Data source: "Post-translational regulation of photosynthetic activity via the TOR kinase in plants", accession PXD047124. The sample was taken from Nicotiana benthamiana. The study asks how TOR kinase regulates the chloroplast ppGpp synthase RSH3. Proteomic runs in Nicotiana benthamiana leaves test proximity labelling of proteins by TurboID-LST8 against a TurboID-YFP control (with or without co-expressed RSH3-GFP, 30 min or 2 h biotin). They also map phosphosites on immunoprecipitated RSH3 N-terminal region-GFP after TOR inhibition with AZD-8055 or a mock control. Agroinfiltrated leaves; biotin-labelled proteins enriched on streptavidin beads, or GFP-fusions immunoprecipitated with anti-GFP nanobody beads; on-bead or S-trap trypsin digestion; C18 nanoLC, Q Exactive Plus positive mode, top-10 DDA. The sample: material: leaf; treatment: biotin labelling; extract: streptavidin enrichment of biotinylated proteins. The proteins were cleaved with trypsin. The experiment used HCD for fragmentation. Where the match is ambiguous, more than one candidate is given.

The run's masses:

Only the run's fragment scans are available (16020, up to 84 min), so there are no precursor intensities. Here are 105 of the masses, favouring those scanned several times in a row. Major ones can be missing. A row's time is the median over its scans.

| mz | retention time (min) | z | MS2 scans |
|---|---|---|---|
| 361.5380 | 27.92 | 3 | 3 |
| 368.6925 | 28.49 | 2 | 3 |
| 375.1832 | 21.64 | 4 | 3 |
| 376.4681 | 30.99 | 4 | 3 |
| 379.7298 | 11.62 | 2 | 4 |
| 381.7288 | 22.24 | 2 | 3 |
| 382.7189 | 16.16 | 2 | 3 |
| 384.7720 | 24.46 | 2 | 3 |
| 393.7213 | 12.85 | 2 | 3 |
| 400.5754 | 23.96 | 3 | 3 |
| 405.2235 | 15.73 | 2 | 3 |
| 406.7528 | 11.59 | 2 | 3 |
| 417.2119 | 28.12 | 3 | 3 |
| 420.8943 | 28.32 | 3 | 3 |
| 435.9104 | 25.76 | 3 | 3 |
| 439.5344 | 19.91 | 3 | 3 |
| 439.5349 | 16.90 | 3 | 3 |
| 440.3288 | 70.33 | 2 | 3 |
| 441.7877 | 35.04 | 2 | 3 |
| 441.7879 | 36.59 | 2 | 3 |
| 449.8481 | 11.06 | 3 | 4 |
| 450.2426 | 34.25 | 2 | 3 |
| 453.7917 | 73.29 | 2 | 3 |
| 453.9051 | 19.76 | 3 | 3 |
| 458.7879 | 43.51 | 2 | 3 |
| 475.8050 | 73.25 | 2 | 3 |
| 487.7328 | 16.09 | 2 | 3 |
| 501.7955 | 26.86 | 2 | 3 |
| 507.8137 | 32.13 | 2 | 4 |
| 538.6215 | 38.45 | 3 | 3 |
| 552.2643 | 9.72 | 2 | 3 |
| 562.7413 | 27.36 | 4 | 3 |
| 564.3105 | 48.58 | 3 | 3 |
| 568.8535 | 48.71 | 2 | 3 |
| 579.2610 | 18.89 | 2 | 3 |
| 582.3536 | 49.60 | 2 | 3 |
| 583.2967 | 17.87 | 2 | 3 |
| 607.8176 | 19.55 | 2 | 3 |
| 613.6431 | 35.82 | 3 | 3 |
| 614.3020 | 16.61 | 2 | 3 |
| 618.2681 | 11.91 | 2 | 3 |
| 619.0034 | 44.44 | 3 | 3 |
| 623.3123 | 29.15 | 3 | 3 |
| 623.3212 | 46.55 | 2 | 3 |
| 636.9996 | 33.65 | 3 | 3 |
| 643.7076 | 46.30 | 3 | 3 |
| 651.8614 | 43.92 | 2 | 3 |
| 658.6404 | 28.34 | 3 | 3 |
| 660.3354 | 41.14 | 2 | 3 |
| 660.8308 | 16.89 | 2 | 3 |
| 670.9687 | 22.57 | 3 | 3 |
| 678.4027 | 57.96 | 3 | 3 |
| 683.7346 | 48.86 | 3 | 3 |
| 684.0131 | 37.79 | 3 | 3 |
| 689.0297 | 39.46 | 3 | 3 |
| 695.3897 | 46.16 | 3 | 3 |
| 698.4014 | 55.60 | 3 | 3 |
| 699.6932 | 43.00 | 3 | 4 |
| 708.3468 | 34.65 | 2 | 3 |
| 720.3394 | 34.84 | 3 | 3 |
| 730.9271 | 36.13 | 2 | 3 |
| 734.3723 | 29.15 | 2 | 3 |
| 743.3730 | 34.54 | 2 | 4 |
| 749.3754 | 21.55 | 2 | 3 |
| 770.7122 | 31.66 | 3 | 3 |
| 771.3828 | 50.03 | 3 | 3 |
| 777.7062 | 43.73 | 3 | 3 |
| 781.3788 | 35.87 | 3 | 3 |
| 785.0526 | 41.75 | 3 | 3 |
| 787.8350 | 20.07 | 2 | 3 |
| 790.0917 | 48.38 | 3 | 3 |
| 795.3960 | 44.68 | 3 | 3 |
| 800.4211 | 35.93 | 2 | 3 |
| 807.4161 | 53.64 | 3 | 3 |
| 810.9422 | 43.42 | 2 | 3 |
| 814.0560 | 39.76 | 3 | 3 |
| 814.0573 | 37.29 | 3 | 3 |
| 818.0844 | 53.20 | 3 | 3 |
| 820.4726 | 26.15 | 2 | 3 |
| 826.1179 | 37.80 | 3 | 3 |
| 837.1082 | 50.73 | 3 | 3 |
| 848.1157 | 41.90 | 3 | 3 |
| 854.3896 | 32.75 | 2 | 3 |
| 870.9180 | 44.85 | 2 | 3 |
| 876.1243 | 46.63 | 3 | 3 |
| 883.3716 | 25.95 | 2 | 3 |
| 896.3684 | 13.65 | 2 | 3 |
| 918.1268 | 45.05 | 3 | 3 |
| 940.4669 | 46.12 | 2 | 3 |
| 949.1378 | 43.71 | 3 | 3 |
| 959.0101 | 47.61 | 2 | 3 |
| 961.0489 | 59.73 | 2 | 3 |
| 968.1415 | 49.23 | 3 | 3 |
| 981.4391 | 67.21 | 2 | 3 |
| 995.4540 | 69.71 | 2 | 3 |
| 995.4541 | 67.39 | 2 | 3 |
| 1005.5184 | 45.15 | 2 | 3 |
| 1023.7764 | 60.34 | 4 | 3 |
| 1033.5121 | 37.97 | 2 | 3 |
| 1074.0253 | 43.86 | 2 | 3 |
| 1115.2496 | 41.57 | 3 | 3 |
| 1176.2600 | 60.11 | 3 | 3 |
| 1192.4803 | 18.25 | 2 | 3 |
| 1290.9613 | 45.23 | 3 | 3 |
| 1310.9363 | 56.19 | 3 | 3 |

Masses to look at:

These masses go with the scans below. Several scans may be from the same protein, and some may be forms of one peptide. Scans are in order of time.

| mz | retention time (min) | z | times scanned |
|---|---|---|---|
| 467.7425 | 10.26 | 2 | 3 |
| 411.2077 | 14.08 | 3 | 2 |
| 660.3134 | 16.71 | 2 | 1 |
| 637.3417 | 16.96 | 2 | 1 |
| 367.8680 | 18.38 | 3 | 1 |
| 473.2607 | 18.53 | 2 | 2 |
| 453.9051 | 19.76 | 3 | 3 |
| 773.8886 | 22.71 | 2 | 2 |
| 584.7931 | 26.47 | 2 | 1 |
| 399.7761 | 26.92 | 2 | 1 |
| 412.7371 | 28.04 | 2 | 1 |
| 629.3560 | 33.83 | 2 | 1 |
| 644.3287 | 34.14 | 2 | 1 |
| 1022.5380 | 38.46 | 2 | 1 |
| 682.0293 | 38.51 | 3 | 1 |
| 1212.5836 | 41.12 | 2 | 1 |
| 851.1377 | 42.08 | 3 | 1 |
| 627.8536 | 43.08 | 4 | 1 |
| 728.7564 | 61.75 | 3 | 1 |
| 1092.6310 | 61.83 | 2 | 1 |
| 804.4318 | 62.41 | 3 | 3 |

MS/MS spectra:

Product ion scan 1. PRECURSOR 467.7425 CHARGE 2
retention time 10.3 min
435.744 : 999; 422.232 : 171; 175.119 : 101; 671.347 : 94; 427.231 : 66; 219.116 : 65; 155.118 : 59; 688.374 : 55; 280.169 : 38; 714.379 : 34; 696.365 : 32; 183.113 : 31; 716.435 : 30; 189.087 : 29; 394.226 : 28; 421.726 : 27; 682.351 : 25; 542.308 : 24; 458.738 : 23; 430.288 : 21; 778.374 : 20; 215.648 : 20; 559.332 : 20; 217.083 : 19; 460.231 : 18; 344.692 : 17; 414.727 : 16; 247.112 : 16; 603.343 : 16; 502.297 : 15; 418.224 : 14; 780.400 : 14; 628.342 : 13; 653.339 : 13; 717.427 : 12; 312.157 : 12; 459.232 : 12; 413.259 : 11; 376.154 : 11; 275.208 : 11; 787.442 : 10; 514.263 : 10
Best match: M(+15.99)VEEVRR
Assignment confidence: 99%
Protein: H(+)-exporting diphosphatase (NbPPA1.1, A0A238MN04, Nicotiana benthamiana)
Peaks accounted for: 175.119 -> y1, 183.113 -> b2-CH4SO, 219.116 -> a2, 247.112 -> b2, 280.169 -> y4++, 312.157 -> b3-CH4SO, 344.692 -> y5++, 376.154 -> b3, 394.226 -> y6++, 413.259 -> y3-NH3, 430.288 -> y3, 435.744 -> precursor-CH4SO++, 458.738 -> precursor-H2O++, 459.232 -> precursor-NH3++, 514.263 -> internal EEVR, 542.308 -> y4-NH3, 559.332 -> y4, 671.347 -> y5-NH3, 688.374 -> y5, 696.365 -> b6-CH4SO, 787.442 -> y6

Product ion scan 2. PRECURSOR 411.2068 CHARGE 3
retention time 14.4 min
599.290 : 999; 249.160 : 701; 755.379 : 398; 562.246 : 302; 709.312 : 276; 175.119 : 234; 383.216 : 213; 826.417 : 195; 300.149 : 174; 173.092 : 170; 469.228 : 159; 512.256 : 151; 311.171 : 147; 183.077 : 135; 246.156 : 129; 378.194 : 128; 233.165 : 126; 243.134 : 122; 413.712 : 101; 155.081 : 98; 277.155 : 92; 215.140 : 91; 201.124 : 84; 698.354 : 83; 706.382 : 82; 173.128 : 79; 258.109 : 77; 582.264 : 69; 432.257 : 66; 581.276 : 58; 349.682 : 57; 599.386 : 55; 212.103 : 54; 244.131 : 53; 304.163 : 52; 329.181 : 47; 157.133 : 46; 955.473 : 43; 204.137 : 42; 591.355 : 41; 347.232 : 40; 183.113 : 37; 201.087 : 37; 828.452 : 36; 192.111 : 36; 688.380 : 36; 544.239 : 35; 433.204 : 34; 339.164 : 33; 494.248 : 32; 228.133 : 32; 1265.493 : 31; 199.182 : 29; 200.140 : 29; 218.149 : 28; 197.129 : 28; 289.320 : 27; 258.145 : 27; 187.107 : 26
Best match: YIEAGVSEHAR
Assignment confidence: 99%
Protein: H(+)-exporting diphosphatase (NbPPA1.1, A0A238MN04, Nicotiana benthamiana)
Peaks accounted for: 173.092 -> internal EA-CO, 175.119 -> y1, 183.077 -> internal EA-H2O, 187.107 -> internal VS, 192.111 -> y3++, 201.087 -> internal EA, 215.140 -> internal IE-CO, 228.133 -> internal AGV, 243.134 -> internal IE, 244.131 -> internal GVS, 246.156 -> y2, 249.160 -> a2, 258.109 -> internal EAG, 277.155 -> b2, 300.149 -> y5++, 349.682 -> y6++, 378.194 -> y7++, 383.216 -> y3, 413.712 -> y8++, 469.228 -> y9-H2O++, 494.248 -> y4-H2O, 512.256 -> y4, 581.276 -> y5-H2O, 582.264 -> y5-NH3, 599.290 -> y5, 698.354 -> y6, 755.379 -> y7, 826.417 -> y8

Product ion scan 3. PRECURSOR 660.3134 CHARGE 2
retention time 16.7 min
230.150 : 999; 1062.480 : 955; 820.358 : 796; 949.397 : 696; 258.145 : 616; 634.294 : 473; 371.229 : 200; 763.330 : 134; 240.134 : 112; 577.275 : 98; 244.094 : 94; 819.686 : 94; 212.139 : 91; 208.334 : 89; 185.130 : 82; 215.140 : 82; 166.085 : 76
Best match: unidentified

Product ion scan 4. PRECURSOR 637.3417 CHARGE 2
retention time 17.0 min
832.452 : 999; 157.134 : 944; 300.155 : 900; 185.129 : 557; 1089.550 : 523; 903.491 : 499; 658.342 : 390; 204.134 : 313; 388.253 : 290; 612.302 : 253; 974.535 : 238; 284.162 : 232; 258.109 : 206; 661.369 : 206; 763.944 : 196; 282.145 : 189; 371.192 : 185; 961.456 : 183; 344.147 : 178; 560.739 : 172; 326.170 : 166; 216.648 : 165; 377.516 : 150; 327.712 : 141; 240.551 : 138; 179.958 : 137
Best match: ALDAAGNTTAAIGK
Assignment confidence: 90%
Protein: H(+)-exporting diphosphatase (NbPPA1.1, A0A238MN04, Nicotiana benthamiana)
Peaks accounted for: 157.134 -> a2, 185.129 -> b2, 204.134 -> y2, 258.109 -> internal DAA, 282.145 -> b3-H2O, 300.155 -> b3, 371.192 -> b4, 388.253 -> y4, 832.452 -> y9, 903.491 -> y10, 974.535 -> y11, 1089.550 -> y12

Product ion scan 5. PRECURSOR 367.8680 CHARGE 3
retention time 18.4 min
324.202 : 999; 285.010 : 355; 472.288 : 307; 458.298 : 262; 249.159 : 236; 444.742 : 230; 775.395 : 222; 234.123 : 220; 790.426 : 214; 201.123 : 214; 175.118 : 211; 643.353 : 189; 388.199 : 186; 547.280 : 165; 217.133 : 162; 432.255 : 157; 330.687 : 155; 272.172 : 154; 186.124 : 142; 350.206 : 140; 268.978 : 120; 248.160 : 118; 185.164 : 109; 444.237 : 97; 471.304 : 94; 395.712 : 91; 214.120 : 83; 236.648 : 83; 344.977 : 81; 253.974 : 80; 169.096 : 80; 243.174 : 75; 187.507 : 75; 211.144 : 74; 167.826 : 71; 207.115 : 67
Best match: NVLDIDKER
Assignment confidence: 99%
Protein: Delta(24)-sterol reductase (LOC104247240, A0A1U7YHU9, Nicotiana sylvestris)
Peaks accounted for: 175.118 -> y1, 186.124 -> a2, 214.120 -> b2, 330.687 -> y5++, 388.199 -> y6++, 432.255 -> y3, 444.742 -> y7++, 547.280 -> y4, 775.395 -> y6

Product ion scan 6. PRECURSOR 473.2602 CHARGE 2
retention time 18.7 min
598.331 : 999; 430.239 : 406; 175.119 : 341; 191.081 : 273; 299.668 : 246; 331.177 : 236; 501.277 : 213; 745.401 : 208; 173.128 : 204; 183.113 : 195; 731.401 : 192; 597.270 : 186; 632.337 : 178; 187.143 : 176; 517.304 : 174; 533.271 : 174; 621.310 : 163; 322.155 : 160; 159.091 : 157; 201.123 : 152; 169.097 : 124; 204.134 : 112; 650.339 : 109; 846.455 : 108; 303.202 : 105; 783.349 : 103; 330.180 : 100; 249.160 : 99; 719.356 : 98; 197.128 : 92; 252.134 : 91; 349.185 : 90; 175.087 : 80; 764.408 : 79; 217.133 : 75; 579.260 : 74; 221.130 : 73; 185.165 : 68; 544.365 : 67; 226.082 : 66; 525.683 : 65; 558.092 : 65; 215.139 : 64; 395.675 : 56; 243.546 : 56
Best match: VTFPAPSAR
Assignment confidence: 99%
Protein: Uncharacterized protein LOC104230414 (LOC104230414, A0A1U7X4X5, Nicotiana sylvestris)
Peaks accounted for: 169.097 -> internal PA, 173.128 -> a2, 175.119 -> y1, 183.113 -> b2-H2O, 201.123 -> b2, 299.668 -> y6++, 330.180 -> b3-H2O, 430.239 -> y4, 501.277 -> y5, 598.331 -> y6, 745.401 -> y7, 846.455 -> y8

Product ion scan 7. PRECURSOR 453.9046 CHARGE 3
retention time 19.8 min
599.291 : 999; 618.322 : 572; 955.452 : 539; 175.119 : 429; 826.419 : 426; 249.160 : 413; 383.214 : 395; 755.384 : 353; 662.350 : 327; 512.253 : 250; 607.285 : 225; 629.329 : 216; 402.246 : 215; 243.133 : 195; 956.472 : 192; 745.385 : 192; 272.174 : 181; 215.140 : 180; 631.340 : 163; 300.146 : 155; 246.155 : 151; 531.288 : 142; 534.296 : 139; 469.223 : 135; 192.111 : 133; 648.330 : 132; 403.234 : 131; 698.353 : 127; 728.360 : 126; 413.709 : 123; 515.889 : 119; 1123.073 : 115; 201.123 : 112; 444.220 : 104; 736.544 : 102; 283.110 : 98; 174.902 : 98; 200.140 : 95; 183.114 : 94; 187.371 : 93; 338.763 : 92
Compared with scan 2, this peptide measures about 128.09 Da heavier. Recurring here: that scan's y3++, y4, y5, y5++, y6, y7, y8 and y8++.
Best match: KYIEAGVSEHAR
Assignment confidence: 99%
Protein: H(+)-exporting diphosphatase (NbPPA1.1, A0A238MN04, Nicotiana benthamiana)
Peaks accounted for: 175.119 -> y1, 192.111 -> y3++, 215.140 -> internal IE-CO, 243.133 -> internal IE, 246.155 -> y2, 300.146 -> y5++, 383.214 -> y3, 413.709 -> y8++, 469.223 -> y9-H2O++, 512.253 -> y4, 534.296 -> b4, 599.291 -> y5, 662.350 -> b6, 698.353 -> y6, 755.384 -> y7, 826.419 -> y8, 955.452 -> y9

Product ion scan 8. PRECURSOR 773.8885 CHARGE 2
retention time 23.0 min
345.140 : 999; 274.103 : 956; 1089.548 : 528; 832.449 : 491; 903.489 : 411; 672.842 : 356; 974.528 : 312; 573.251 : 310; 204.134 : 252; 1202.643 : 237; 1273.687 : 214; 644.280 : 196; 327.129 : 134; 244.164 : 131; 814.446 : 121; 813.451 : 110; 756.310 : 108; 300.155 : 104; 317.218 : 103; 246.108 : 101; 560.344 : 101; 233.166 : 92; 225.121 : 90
Relative to scan 4, this peptide measures about 273.09 Da heavier. The peaks in common include that scan's y2, y9, y10, y11 and y12. Shifted by that mass: that scan's b3 to 573.251 (b5 here), b4 to 644.280 (b6 here).
Best match: (+57.02)-TDALDAAGNTTAAIGK
Assignment confidence: 65%
Other candidates: TD(+57.02)ALDAAGNTTAAIGK (10%); other (25%)
Protein: H(+)-exporting diphosphatase (NbPPA1.1, A0A238MN04, Nicotiana benthamiana), if the peptide is right
Fragments explained for the first candidate: 204.134 -> y2, 246.108 -> a2, 274.103 -> b2, 300.155 -> internal DAL, 317.218 -> y3, 327.129 -> b3-H2O, 345.140 -> b3, 560.344 -> y6, 573.251 -> b5, 644.280 -> b6, 814.446 -> y9-H2O, 832.449 -> y9, 903.489 -> y10, 974.528 -> y11, 1089.548 -> y12, 1202.643 -> y13, 1273.687 -> y14

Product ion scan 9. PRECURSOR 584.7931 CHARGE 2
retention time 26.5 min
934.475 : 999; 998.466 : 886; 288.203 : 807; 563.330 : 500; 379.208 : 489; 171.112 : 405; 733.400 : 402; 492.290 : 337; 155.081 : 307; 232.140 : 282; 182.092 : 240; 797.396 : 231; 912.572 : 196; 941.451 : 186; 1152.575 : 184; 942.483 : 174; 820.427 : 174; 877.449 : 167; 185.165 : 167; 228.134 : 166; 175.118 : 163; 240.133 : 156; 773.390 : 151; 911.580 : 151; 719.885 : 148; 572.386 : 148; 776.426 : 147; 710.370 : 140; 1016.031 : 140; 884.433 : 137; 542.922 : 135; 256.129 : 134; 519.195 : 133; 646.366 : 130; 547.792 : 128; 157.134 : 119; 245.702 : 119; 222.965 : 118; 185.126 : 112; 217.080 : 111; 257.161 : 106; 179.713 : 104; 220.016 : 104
Best match: GLGGSSM(+15.99)ALFGR
Assignment confidence: 99%
Protein: H(+)-exporting diphosphatase (NbPPA1.1, A0A238MN04, Nicotiana benthamiana)
Peaks accounted for: 171.112 -> b2, 175.118 -> y1, 228.134 -> b3, 232.140 -> y2, 379.208 -> y3, 492.290 -> y4, 563.330 -> y5, 646.366 -> y6-CH4SO, 710.370 -> y6, 733.400 -> y7-CH4SO, 797.396 -> y7, 820.427 -> y8-CH4SO, 877.449 -> y9-CH4SO, 884.433 -> y8, 934.475 -> y10-CH4SO, 941.451 -> y9, 998.466 -> y10

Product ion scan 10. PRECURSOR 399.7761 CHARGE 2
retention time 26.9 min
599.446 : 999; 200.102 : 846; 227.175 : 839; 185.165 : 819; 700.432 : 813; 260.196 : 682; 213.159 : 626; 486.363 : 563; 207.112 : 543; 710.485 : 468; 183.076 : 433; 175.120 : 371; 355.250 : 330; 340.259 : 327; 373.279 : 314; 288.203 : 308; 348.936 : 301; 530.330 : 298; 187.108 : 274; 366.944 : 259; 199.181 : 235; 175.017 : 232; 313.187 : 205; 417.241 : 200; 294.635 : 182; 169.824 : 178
Best match: AQLLLLK
Assignment confidence: 90%
Protein: Protein CHUP1, chloroplastic (LOC104213916, A0A1U7VIU9, Nicotiana sylvestris)
Peaks accounted for: 183.076 -> b2-NH3, 200.102 -> b2, 260.196 -> y2, 313.187 -> b3, 340.259 -> internal LLL, 373.279 -> y3, 486.363 -> y4, 599.446 -> y5, 710.485 -> y6-NH3

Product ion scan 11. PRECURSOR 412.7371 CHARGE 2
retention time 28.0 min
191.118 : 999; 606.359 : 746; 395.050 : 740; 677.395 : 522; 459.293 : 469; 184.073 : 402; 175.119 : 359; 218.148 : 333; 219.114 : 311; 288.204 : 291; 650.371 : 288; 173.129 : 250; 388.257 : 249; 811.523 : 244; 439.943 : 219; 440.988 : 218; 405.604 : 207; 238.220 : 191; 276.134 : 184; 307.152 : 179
Best match: FAFAGLAK
Assignment confidence: 85%
Other candidates: FAFAALGK (10%)
Protein: Uncharacterized protein LOC107759096 (LOC107759096, A0AC58TYV4, Nicotiana tabacum)
Fragments explained for the first candidate: 191.118 -> a2, 218.148 -> y2, 219.114 -> b2, 276.134 -> internal FAG, 388.257 -> y4, 459.293 -> y5, 606.359 -> y6, 677.395 -> y7

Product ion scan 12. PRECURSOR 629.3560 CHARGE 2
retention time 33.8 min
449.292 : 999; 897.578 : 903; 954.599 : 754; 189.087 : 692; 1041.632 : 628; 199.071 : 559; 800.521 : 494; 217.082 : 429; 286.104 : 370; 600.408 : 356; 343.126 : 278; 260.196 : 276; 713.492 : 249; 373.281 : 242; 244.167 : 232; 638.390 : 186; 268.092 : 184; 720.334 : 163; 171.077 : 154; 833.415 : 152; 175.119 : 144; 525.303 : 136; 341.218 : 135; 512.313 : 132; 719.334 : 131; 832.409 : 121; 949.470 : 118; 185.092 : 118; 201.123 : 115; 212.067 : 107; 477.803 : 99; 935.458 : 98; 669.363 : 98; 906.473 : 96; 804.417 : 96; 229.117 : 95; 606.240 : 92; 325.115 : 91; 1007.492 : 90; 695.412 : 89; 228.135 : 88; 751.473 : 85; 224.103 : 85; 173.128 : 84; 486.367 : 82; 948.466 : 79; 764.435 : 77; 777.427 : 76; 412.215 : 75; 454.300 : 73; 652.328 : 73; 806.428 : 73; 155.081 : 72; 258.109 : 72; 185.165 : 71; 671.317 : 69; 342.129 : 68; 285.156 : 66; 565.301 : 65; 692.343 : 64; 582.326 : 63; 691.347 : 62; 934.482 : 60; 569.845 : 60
Best match: DTSGPSLNILIK
Assignment confidence: 99%
Protein: H(+)-exporting diphosphatase (NbPPA1.1, A0A238MN04, Nicotiana benthamiana)
Peaks accounted for: 155.081 -> internal GP, 173.128 -> internal SL-CO, 185.092 -> internal PS, 189.087 -> a2, 199.071 -> b2-H2O, 201.123 -> internal SL, 217.082 -> b2, 228.135 -> internal LN, 260.196 -> y2, 286.104 -> b3-H2O, 341.218 -> internal LNI, 343.126 -> b4-H2O, 373.281 -> y3, 449.292 -> y8++, 454.300 -> internal LNIL, 477.803 -> y9++, 486.367 -> y4, 512.313 -> y10-H2O++, 525.303 -> internal PSLNI, 600.408 -> y5, 638.390 -> internal PSLNIL, 713.492 -> y6, 800.521 -> y7, 897.578 -> y8, 954.599 -> y9, 1041.632 -> y10

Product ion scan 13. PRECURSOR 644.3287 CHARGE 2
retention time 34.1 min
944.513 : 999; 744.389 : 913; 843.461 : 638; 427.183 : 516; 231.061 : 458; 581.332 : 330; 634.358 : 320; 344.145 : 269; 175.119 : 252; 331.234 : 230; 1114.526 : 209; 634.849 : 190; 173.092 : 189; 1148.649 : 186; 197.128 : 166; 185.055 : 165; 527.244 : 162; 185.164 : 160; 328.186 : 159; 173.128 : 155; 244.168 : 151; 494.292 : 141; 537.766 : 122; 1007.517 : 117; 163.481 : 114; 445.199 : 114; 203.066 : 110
Best match: DDITVYSYLAK
Assignment confidence: 99%
Protein: Elongation factor 1-delta 1-like isoform X1 (LOC104238113, A0A1U7XW19, Nicotiana sylvestris)
Peaks accounted for: 203.066 -> a2, 231.061 -> b2, 331.234 -> y3, 344.145 -> b3, 427.183 -> b4-H2O, 445.199 -> b4, 494.292 -> y4, 581.332 -> y5, 744.389 -> y6, 843.461 -> y7, 944.513 -> y8

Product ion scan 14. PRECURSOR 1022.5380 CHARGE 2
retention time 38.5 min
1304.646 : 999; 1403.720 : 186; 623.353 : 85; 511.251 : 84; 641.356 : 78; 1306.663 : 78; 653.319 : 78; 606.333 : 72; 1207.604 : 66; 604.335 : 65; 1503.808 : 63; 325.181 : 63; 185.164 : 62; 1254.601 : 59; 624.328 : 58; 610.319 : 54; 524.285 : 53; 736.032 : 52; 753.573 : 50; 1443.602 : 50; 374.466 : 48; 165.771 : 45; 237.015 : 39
Best match: VIANGSVVPGADNVFQSLEK
Assignment confidence: 60%
Other candidates: other (40%)
Protein: Uncharacterized protein LOC104230414 (LOC104230414, A0A1U7X4X5, Nicotiana sylvestris), if the peptide is right
Peaks accounted for: 185.164 -> a2, 524.285 -> b6-H2O, 604.335 -> y5, 623.353 -> b7-H2O, 624.328 -> b7-NH3, 641.356 -> b7, 1207.604 -> y11, 1304.646 -> y12, 1403.720 -> y13

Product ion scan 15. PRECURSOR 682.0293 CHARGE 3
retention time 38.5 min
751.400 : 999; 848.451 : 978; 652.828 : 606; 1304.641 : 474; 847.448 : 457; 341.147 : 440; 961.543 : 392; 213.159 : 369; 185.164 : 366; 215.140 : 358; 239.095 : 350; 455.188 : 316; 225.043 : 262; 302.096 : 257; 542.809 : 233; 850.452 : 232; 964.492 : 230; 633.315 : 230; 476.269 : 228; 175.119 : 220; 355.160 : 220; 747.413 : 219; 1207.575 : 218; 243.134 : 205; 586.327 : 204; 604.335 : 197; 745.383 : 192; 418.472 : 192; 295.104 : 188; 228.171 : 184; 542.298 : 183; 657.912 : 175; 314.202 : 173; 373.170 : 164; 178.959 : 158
Best match: VIANGSVVPGADNVFQSLEK
Assignment confidence: 90%
Protein: Uncharacterized protein LOC104230414 (LOC104230414, A0A1U7X4X5, Nicotiana sylvestris)
Peaks accounted for: 185.164 -> a2, 213.159 -> b2, 455.188 -> internal PGADN, 476.269 -> y4, 542.298 -> b6, 586.327 -> y5-H2O, 604.335 -> y5, 652.828 -> y12++, 751.400 -> y6, 850.452 -> y7, 964.492 -> y8, 1207.575 -> y11, 1304.641 -> y12

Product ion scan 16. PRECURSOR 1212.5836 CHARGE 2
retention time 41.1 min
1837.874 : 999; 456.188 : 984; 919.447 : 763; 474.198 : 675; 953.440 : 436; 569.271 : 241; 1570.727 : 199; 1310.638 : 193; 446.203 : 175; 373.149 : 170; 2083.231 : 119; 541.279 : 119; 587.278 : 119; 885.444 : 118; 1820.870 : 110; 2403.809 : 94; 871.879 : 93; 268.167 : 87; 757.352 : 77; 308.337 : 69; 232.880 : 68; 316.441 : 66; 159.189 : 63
Best match: (-17.03)-QFNTIPGLMEGTAKPDYATC(+57.02)VK
Assignment confidence: 90%
Protein: H(+)-exporting diphosphatase (NbPPA1.1, A0A238MN04, Nicotiana benthamiana)
Peaks accounted for: 268.167 -> internal IPG, 373.149 -> b3, 446.203 -> a4, 456.188 -> b4-H2O, 474.198 -> b4, 569.271 -> b5-H2O, 587.278 -> b5, 919.447 -> y17++, 953.440 -> y8, 1310.638 -> y12, 1570.727 -> y14, 1820.870 -> y17-NH3, 1837.874 -> y17

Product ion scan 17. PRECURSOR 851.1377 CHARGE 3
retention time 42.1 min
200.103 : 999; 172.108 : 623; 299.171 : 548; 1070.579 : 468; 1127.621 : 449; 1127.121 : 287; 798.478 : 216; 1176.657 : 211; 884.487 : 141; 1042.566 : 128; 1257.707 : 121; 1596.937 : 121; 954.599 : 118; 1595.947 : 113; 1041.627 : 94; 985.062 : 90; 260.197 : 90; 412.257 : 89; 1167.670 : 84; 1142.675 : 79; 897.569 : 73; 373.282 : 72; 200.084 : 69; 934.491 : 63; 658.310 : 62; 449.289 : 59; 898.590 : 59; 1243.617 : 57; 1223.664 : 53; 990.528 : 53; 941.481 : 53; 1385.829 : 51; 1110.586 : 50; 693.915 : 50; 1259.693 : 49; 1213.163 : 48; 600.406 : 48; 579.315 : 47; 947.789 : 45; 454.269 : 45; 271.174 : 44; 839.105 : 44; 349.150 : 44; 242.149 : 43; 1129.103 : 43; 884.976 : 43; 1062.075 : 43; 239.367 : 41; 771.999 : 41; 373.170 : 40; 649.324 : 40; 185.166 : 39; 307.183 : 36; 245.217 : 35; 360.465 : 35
Compared with scan 12, the neutral mass is about 1293.69 Da heavier. Recurring here: scan 12's y2, y3, y5, y8, y8++, y9 and y10.
Best match: (+57.02)-AAVIGDTVGDPLKDTSGPSLNILIK
Assignment confidence: 70%
Other candidates: other (30%)
Protein: H(+)-exporting diphosphatase (NbPPA1.1, A0A238MN04, Nicotiana benthamiana), if the peptide is right
Peaks accounted for: 172.108 -> a2, 200.103 -> b2, 260.197 -> y2, 271.174 -> a3, 299.171 -> b3, 373.170 -> internal GDTV, 373.282 -> y3, 412.257 -> b4, 449.289 -> y8++, 454.269 -> internal DPLK, 600.406 -> y5, 798.478 -> y15++, 884.487 -> y17++, 897.569 -> y8, 954.599 -> y9, 1041.627 -> y10, 1062.075 -> y21-NH3++, 1070.579 -> y21++, 1127.121 -> y22++, 1127.621 -> y22++ isotope, 1142.675 -> y11, 1167.670 -> y23-H2O++, 1176.657 -> y23++, 1257.707 -> y12, 1595.947 -> y15, 1596.937 -> y15 isotope

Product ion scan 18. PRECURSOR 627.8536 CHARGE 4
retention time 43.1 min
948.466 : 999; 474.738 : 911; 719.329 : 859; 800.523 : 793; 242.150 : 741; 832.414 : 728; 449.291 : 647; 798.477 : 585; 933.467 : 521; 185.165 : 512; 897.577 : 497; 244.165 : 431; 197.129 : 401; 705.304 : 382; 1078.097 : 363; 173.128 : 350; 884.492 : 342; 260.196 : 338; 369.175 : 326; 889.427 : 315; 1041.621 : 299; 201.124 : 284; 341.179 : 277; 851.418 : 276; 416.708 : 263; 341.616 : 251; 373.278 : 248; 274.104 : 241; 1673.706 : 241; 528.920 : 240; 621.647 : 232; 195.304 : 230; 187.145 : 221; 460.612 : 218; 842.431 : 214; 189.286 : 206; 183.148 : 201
Against scan 12, the neutral mass is about 1250.69 Da heavier. Recurring here: scan 12's y2, y3, y7, y8, y8++ and y10.
Best match: AAVIGDTIGDPLKDTSGPSLNILIK
Assignment confidence: 90%
Protein: a variant or close relative of H(+)-exporting diphosphatase (NbPPA1.1, A0A238MN04, Nicotiana benthamiana)
Peaks accounted for: 187.145 -> y3++, 242.150 -> b3, 260.196 -> y2, 274.104 -> internal GDT, 373.278 -> y3, 449.291 -> y8++, 798.477 -> y15++, 800.523 -> y7, 884.492 -> y17++, 897.577 -> y8, 1041.621 -> y10

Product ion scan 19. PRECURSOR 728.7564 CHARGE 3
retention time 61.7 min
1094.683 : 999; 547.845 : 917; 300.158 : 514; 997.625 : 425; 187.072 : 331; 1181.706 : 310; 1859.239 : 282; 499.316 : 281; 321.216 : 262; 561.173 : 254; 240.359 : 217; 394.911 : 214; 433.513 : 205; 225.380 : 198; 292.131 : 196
Best match: DALLSLGYAVSPPILDLLVSK
Assignment confidence: 90%
Protein: Probable calcium-binding protein CML49 (LOC104214808, A0A1U7VD20, Nicotiana sylvestris)
Peaks accounted for: 187.072 -> b2, 292.131 -> internal GYA, 300.158 -> b3, 499.316 -> y9++, 547.845 -> y10++, 997.625 -> y9, 1094.683 -> y10, 1181.706 -> y11

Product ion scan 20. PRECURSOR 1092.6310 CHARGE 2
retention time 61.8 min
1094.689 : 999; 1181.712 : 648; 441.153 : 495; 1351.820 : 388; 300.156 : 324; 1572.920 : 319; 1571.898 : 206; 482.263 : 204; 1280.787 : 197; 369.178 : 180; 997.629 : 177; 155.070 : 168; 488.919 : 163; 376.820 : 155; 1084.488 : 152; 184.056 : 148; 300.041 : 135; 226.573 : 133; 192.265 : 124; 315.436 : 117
The same neutral mass as scan 19, in a different charge state and at about the same time. Recurring here: that scan's b3, y9, y10 and y11.
Best match: DALLSLGYAVSPPILDLLVSK
Assignment confidence: 90%
Protein: Probable calcium-binding protein CML49 (LOC104214808, A0A1U7VD20, Nicotiana sylvestris)
Peaks accounted for: 300.156 -> b3, 482.263 -> b5-H2O, 997.629 -> y9, 1094.689 -> y10, 1181.712 -> y11, 1280.787 -> y12, 1351.820 -> y13, 1571.898 -> y15

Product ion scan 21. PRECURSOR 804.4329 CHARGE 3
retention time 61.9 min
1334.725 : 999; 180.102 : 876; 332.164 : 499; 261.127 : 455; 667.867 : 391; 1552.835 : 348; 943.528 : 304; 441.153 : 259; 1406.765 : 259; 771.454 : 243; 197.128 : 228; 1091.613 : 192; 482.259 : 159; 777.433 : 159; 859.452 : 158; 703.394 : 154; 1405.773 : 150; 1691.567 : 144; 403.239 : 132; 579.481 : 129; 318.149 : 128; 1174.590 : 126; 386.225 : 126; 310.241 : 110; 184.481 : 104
Best match: LM(+15.99)AVESLVFAPFFATHGGILFK
Assignment confidence: 45%
Other candidates: LM(+15.99)AVESLVFAPFFATHGGLLFK (45%)
Protein: H(+)-exporting diphosphatase (NbPPA1.1, A0A238MN04, Nicotiana benthamiana)
Fragments explained for the first candidate: 197.128 -> b2-CH4SO, 261.127 -> b2, 318.149 -> internal M(+15.99)AV, 332.164 -> b3, 386.225 -> y7++, 667.867 -> y12++, 703.394 -> y13++, 771.454 -> y7, 859.452 -> b8, 943.528 -> y9, 1334.725 -> y12, 1405.773 -> y13, 1552.835 -> y14

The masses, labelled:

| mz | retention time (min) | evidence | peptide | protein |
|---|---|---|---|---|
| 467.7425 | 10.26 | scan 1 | M(+15.99)VEEVRR | NbPPA1.1 |
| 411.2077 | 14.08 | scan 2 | YIEAGVSEHAR | NbPPA1.1 |
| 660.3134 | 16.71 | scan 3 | not assigned | - |
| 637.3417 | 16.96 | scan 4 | ALDAAGNTTAAIGK | NbPPA1.1 |
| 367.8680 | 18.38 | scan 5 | NVLDIDKER | Delta(24)-sterol reductase (A0A1U7YHU9) |
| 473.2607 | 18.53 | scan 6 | VTFPAPSAR | Uncharacterized protein LOC104230414 (A0A1U7X4X5) |
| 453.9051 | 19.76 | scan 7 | KYIEAGVSEHAR | NbPPA1.1 |
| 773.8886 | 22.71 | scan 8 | (+57.02)-TDALDAAGNTTAAIGK (uncertain) | NbPPA1.1, if the peptide is right |
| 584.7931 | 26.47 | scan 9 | GLGGSSM(+15.99)ALFGR | NbPPA1.1 |
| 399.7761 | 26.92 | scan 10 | AQLLLLK | Protein CHUP1, chloroplastic (A0A1U7VIU9) |
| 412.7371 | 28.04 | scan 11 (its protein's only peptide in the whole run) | FAFAGLAK | Uncharacterized protein LOC107759096 (A0AC58TYV4) (rests on one peptide) |
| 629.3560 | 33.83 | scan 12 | DTSGPSLNILIK | NbPPA1.1 |
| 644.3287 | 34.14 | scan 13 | DDITVYSYLAK | Elongation factor 1-delta 1-like isoform X1 (A0A1U7XW19) |
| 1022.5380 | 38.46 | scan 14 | VIANGSVVPGADNVFQSLEK (uncertain) | Uncharacterized protein LOC104230414 (A0A1U7X4X5), if the peptide is right |
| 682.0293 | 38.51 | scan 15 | VIANGSVVPGADNVFQSLEK | Uncharacterized protein LOC104230414 (A0A1U7X4X5) |
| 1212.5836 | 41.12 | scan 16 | (-17.03)-QFNTIPGLMEGTAKPDYATC(+57.02)VK | NbPPA1.1 |
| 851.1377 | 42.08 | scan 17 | (+57.02)-AAVIGDTVGDPLKDTSGPSLNILIK (uncertain) | NbPPA1.1, if the peptide is right |
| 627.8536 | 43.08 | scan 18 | AAVIGDTIGDPLKDTSGPSLNILIK | a variant or close relative of NbPPA1.1 |
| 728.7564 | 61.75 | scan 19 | DALLSLGYAVSPPILDLLVSK | Probable calcium-binding protein CML49 (A0A1U7VD20) |
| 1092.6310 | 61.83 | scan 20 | DALLSLGYAVSPPILDLLVSK | Probable calcium-binding protein CML49 (A0A1U7VD20) |
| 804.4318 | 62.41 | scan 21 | LM(+15.99)AVESLVFAPFFATHGGILFK (I or L uncertain) | NbPPA1.1 |

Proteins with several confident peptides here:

- Scans 1, 2, 4, 7, 9, 12, 16, 18 and 21: 9 peptides of H(+)-exporting diphosphatase (NbPPA1.1, A0A238MN04, Nicotiana benthamiana) or of its close relatives. Scans 8 and 17 may belong here too.
- Scans 6 and 15: 2 peptides of Uncharacterized protein LOC104230414 (LOC104230414, A0A1U7X4X5, Nicotiana sylvestris). These scans cover residues 44-63 and 384-392 of its 587 residues. Scan 14 may belong here too.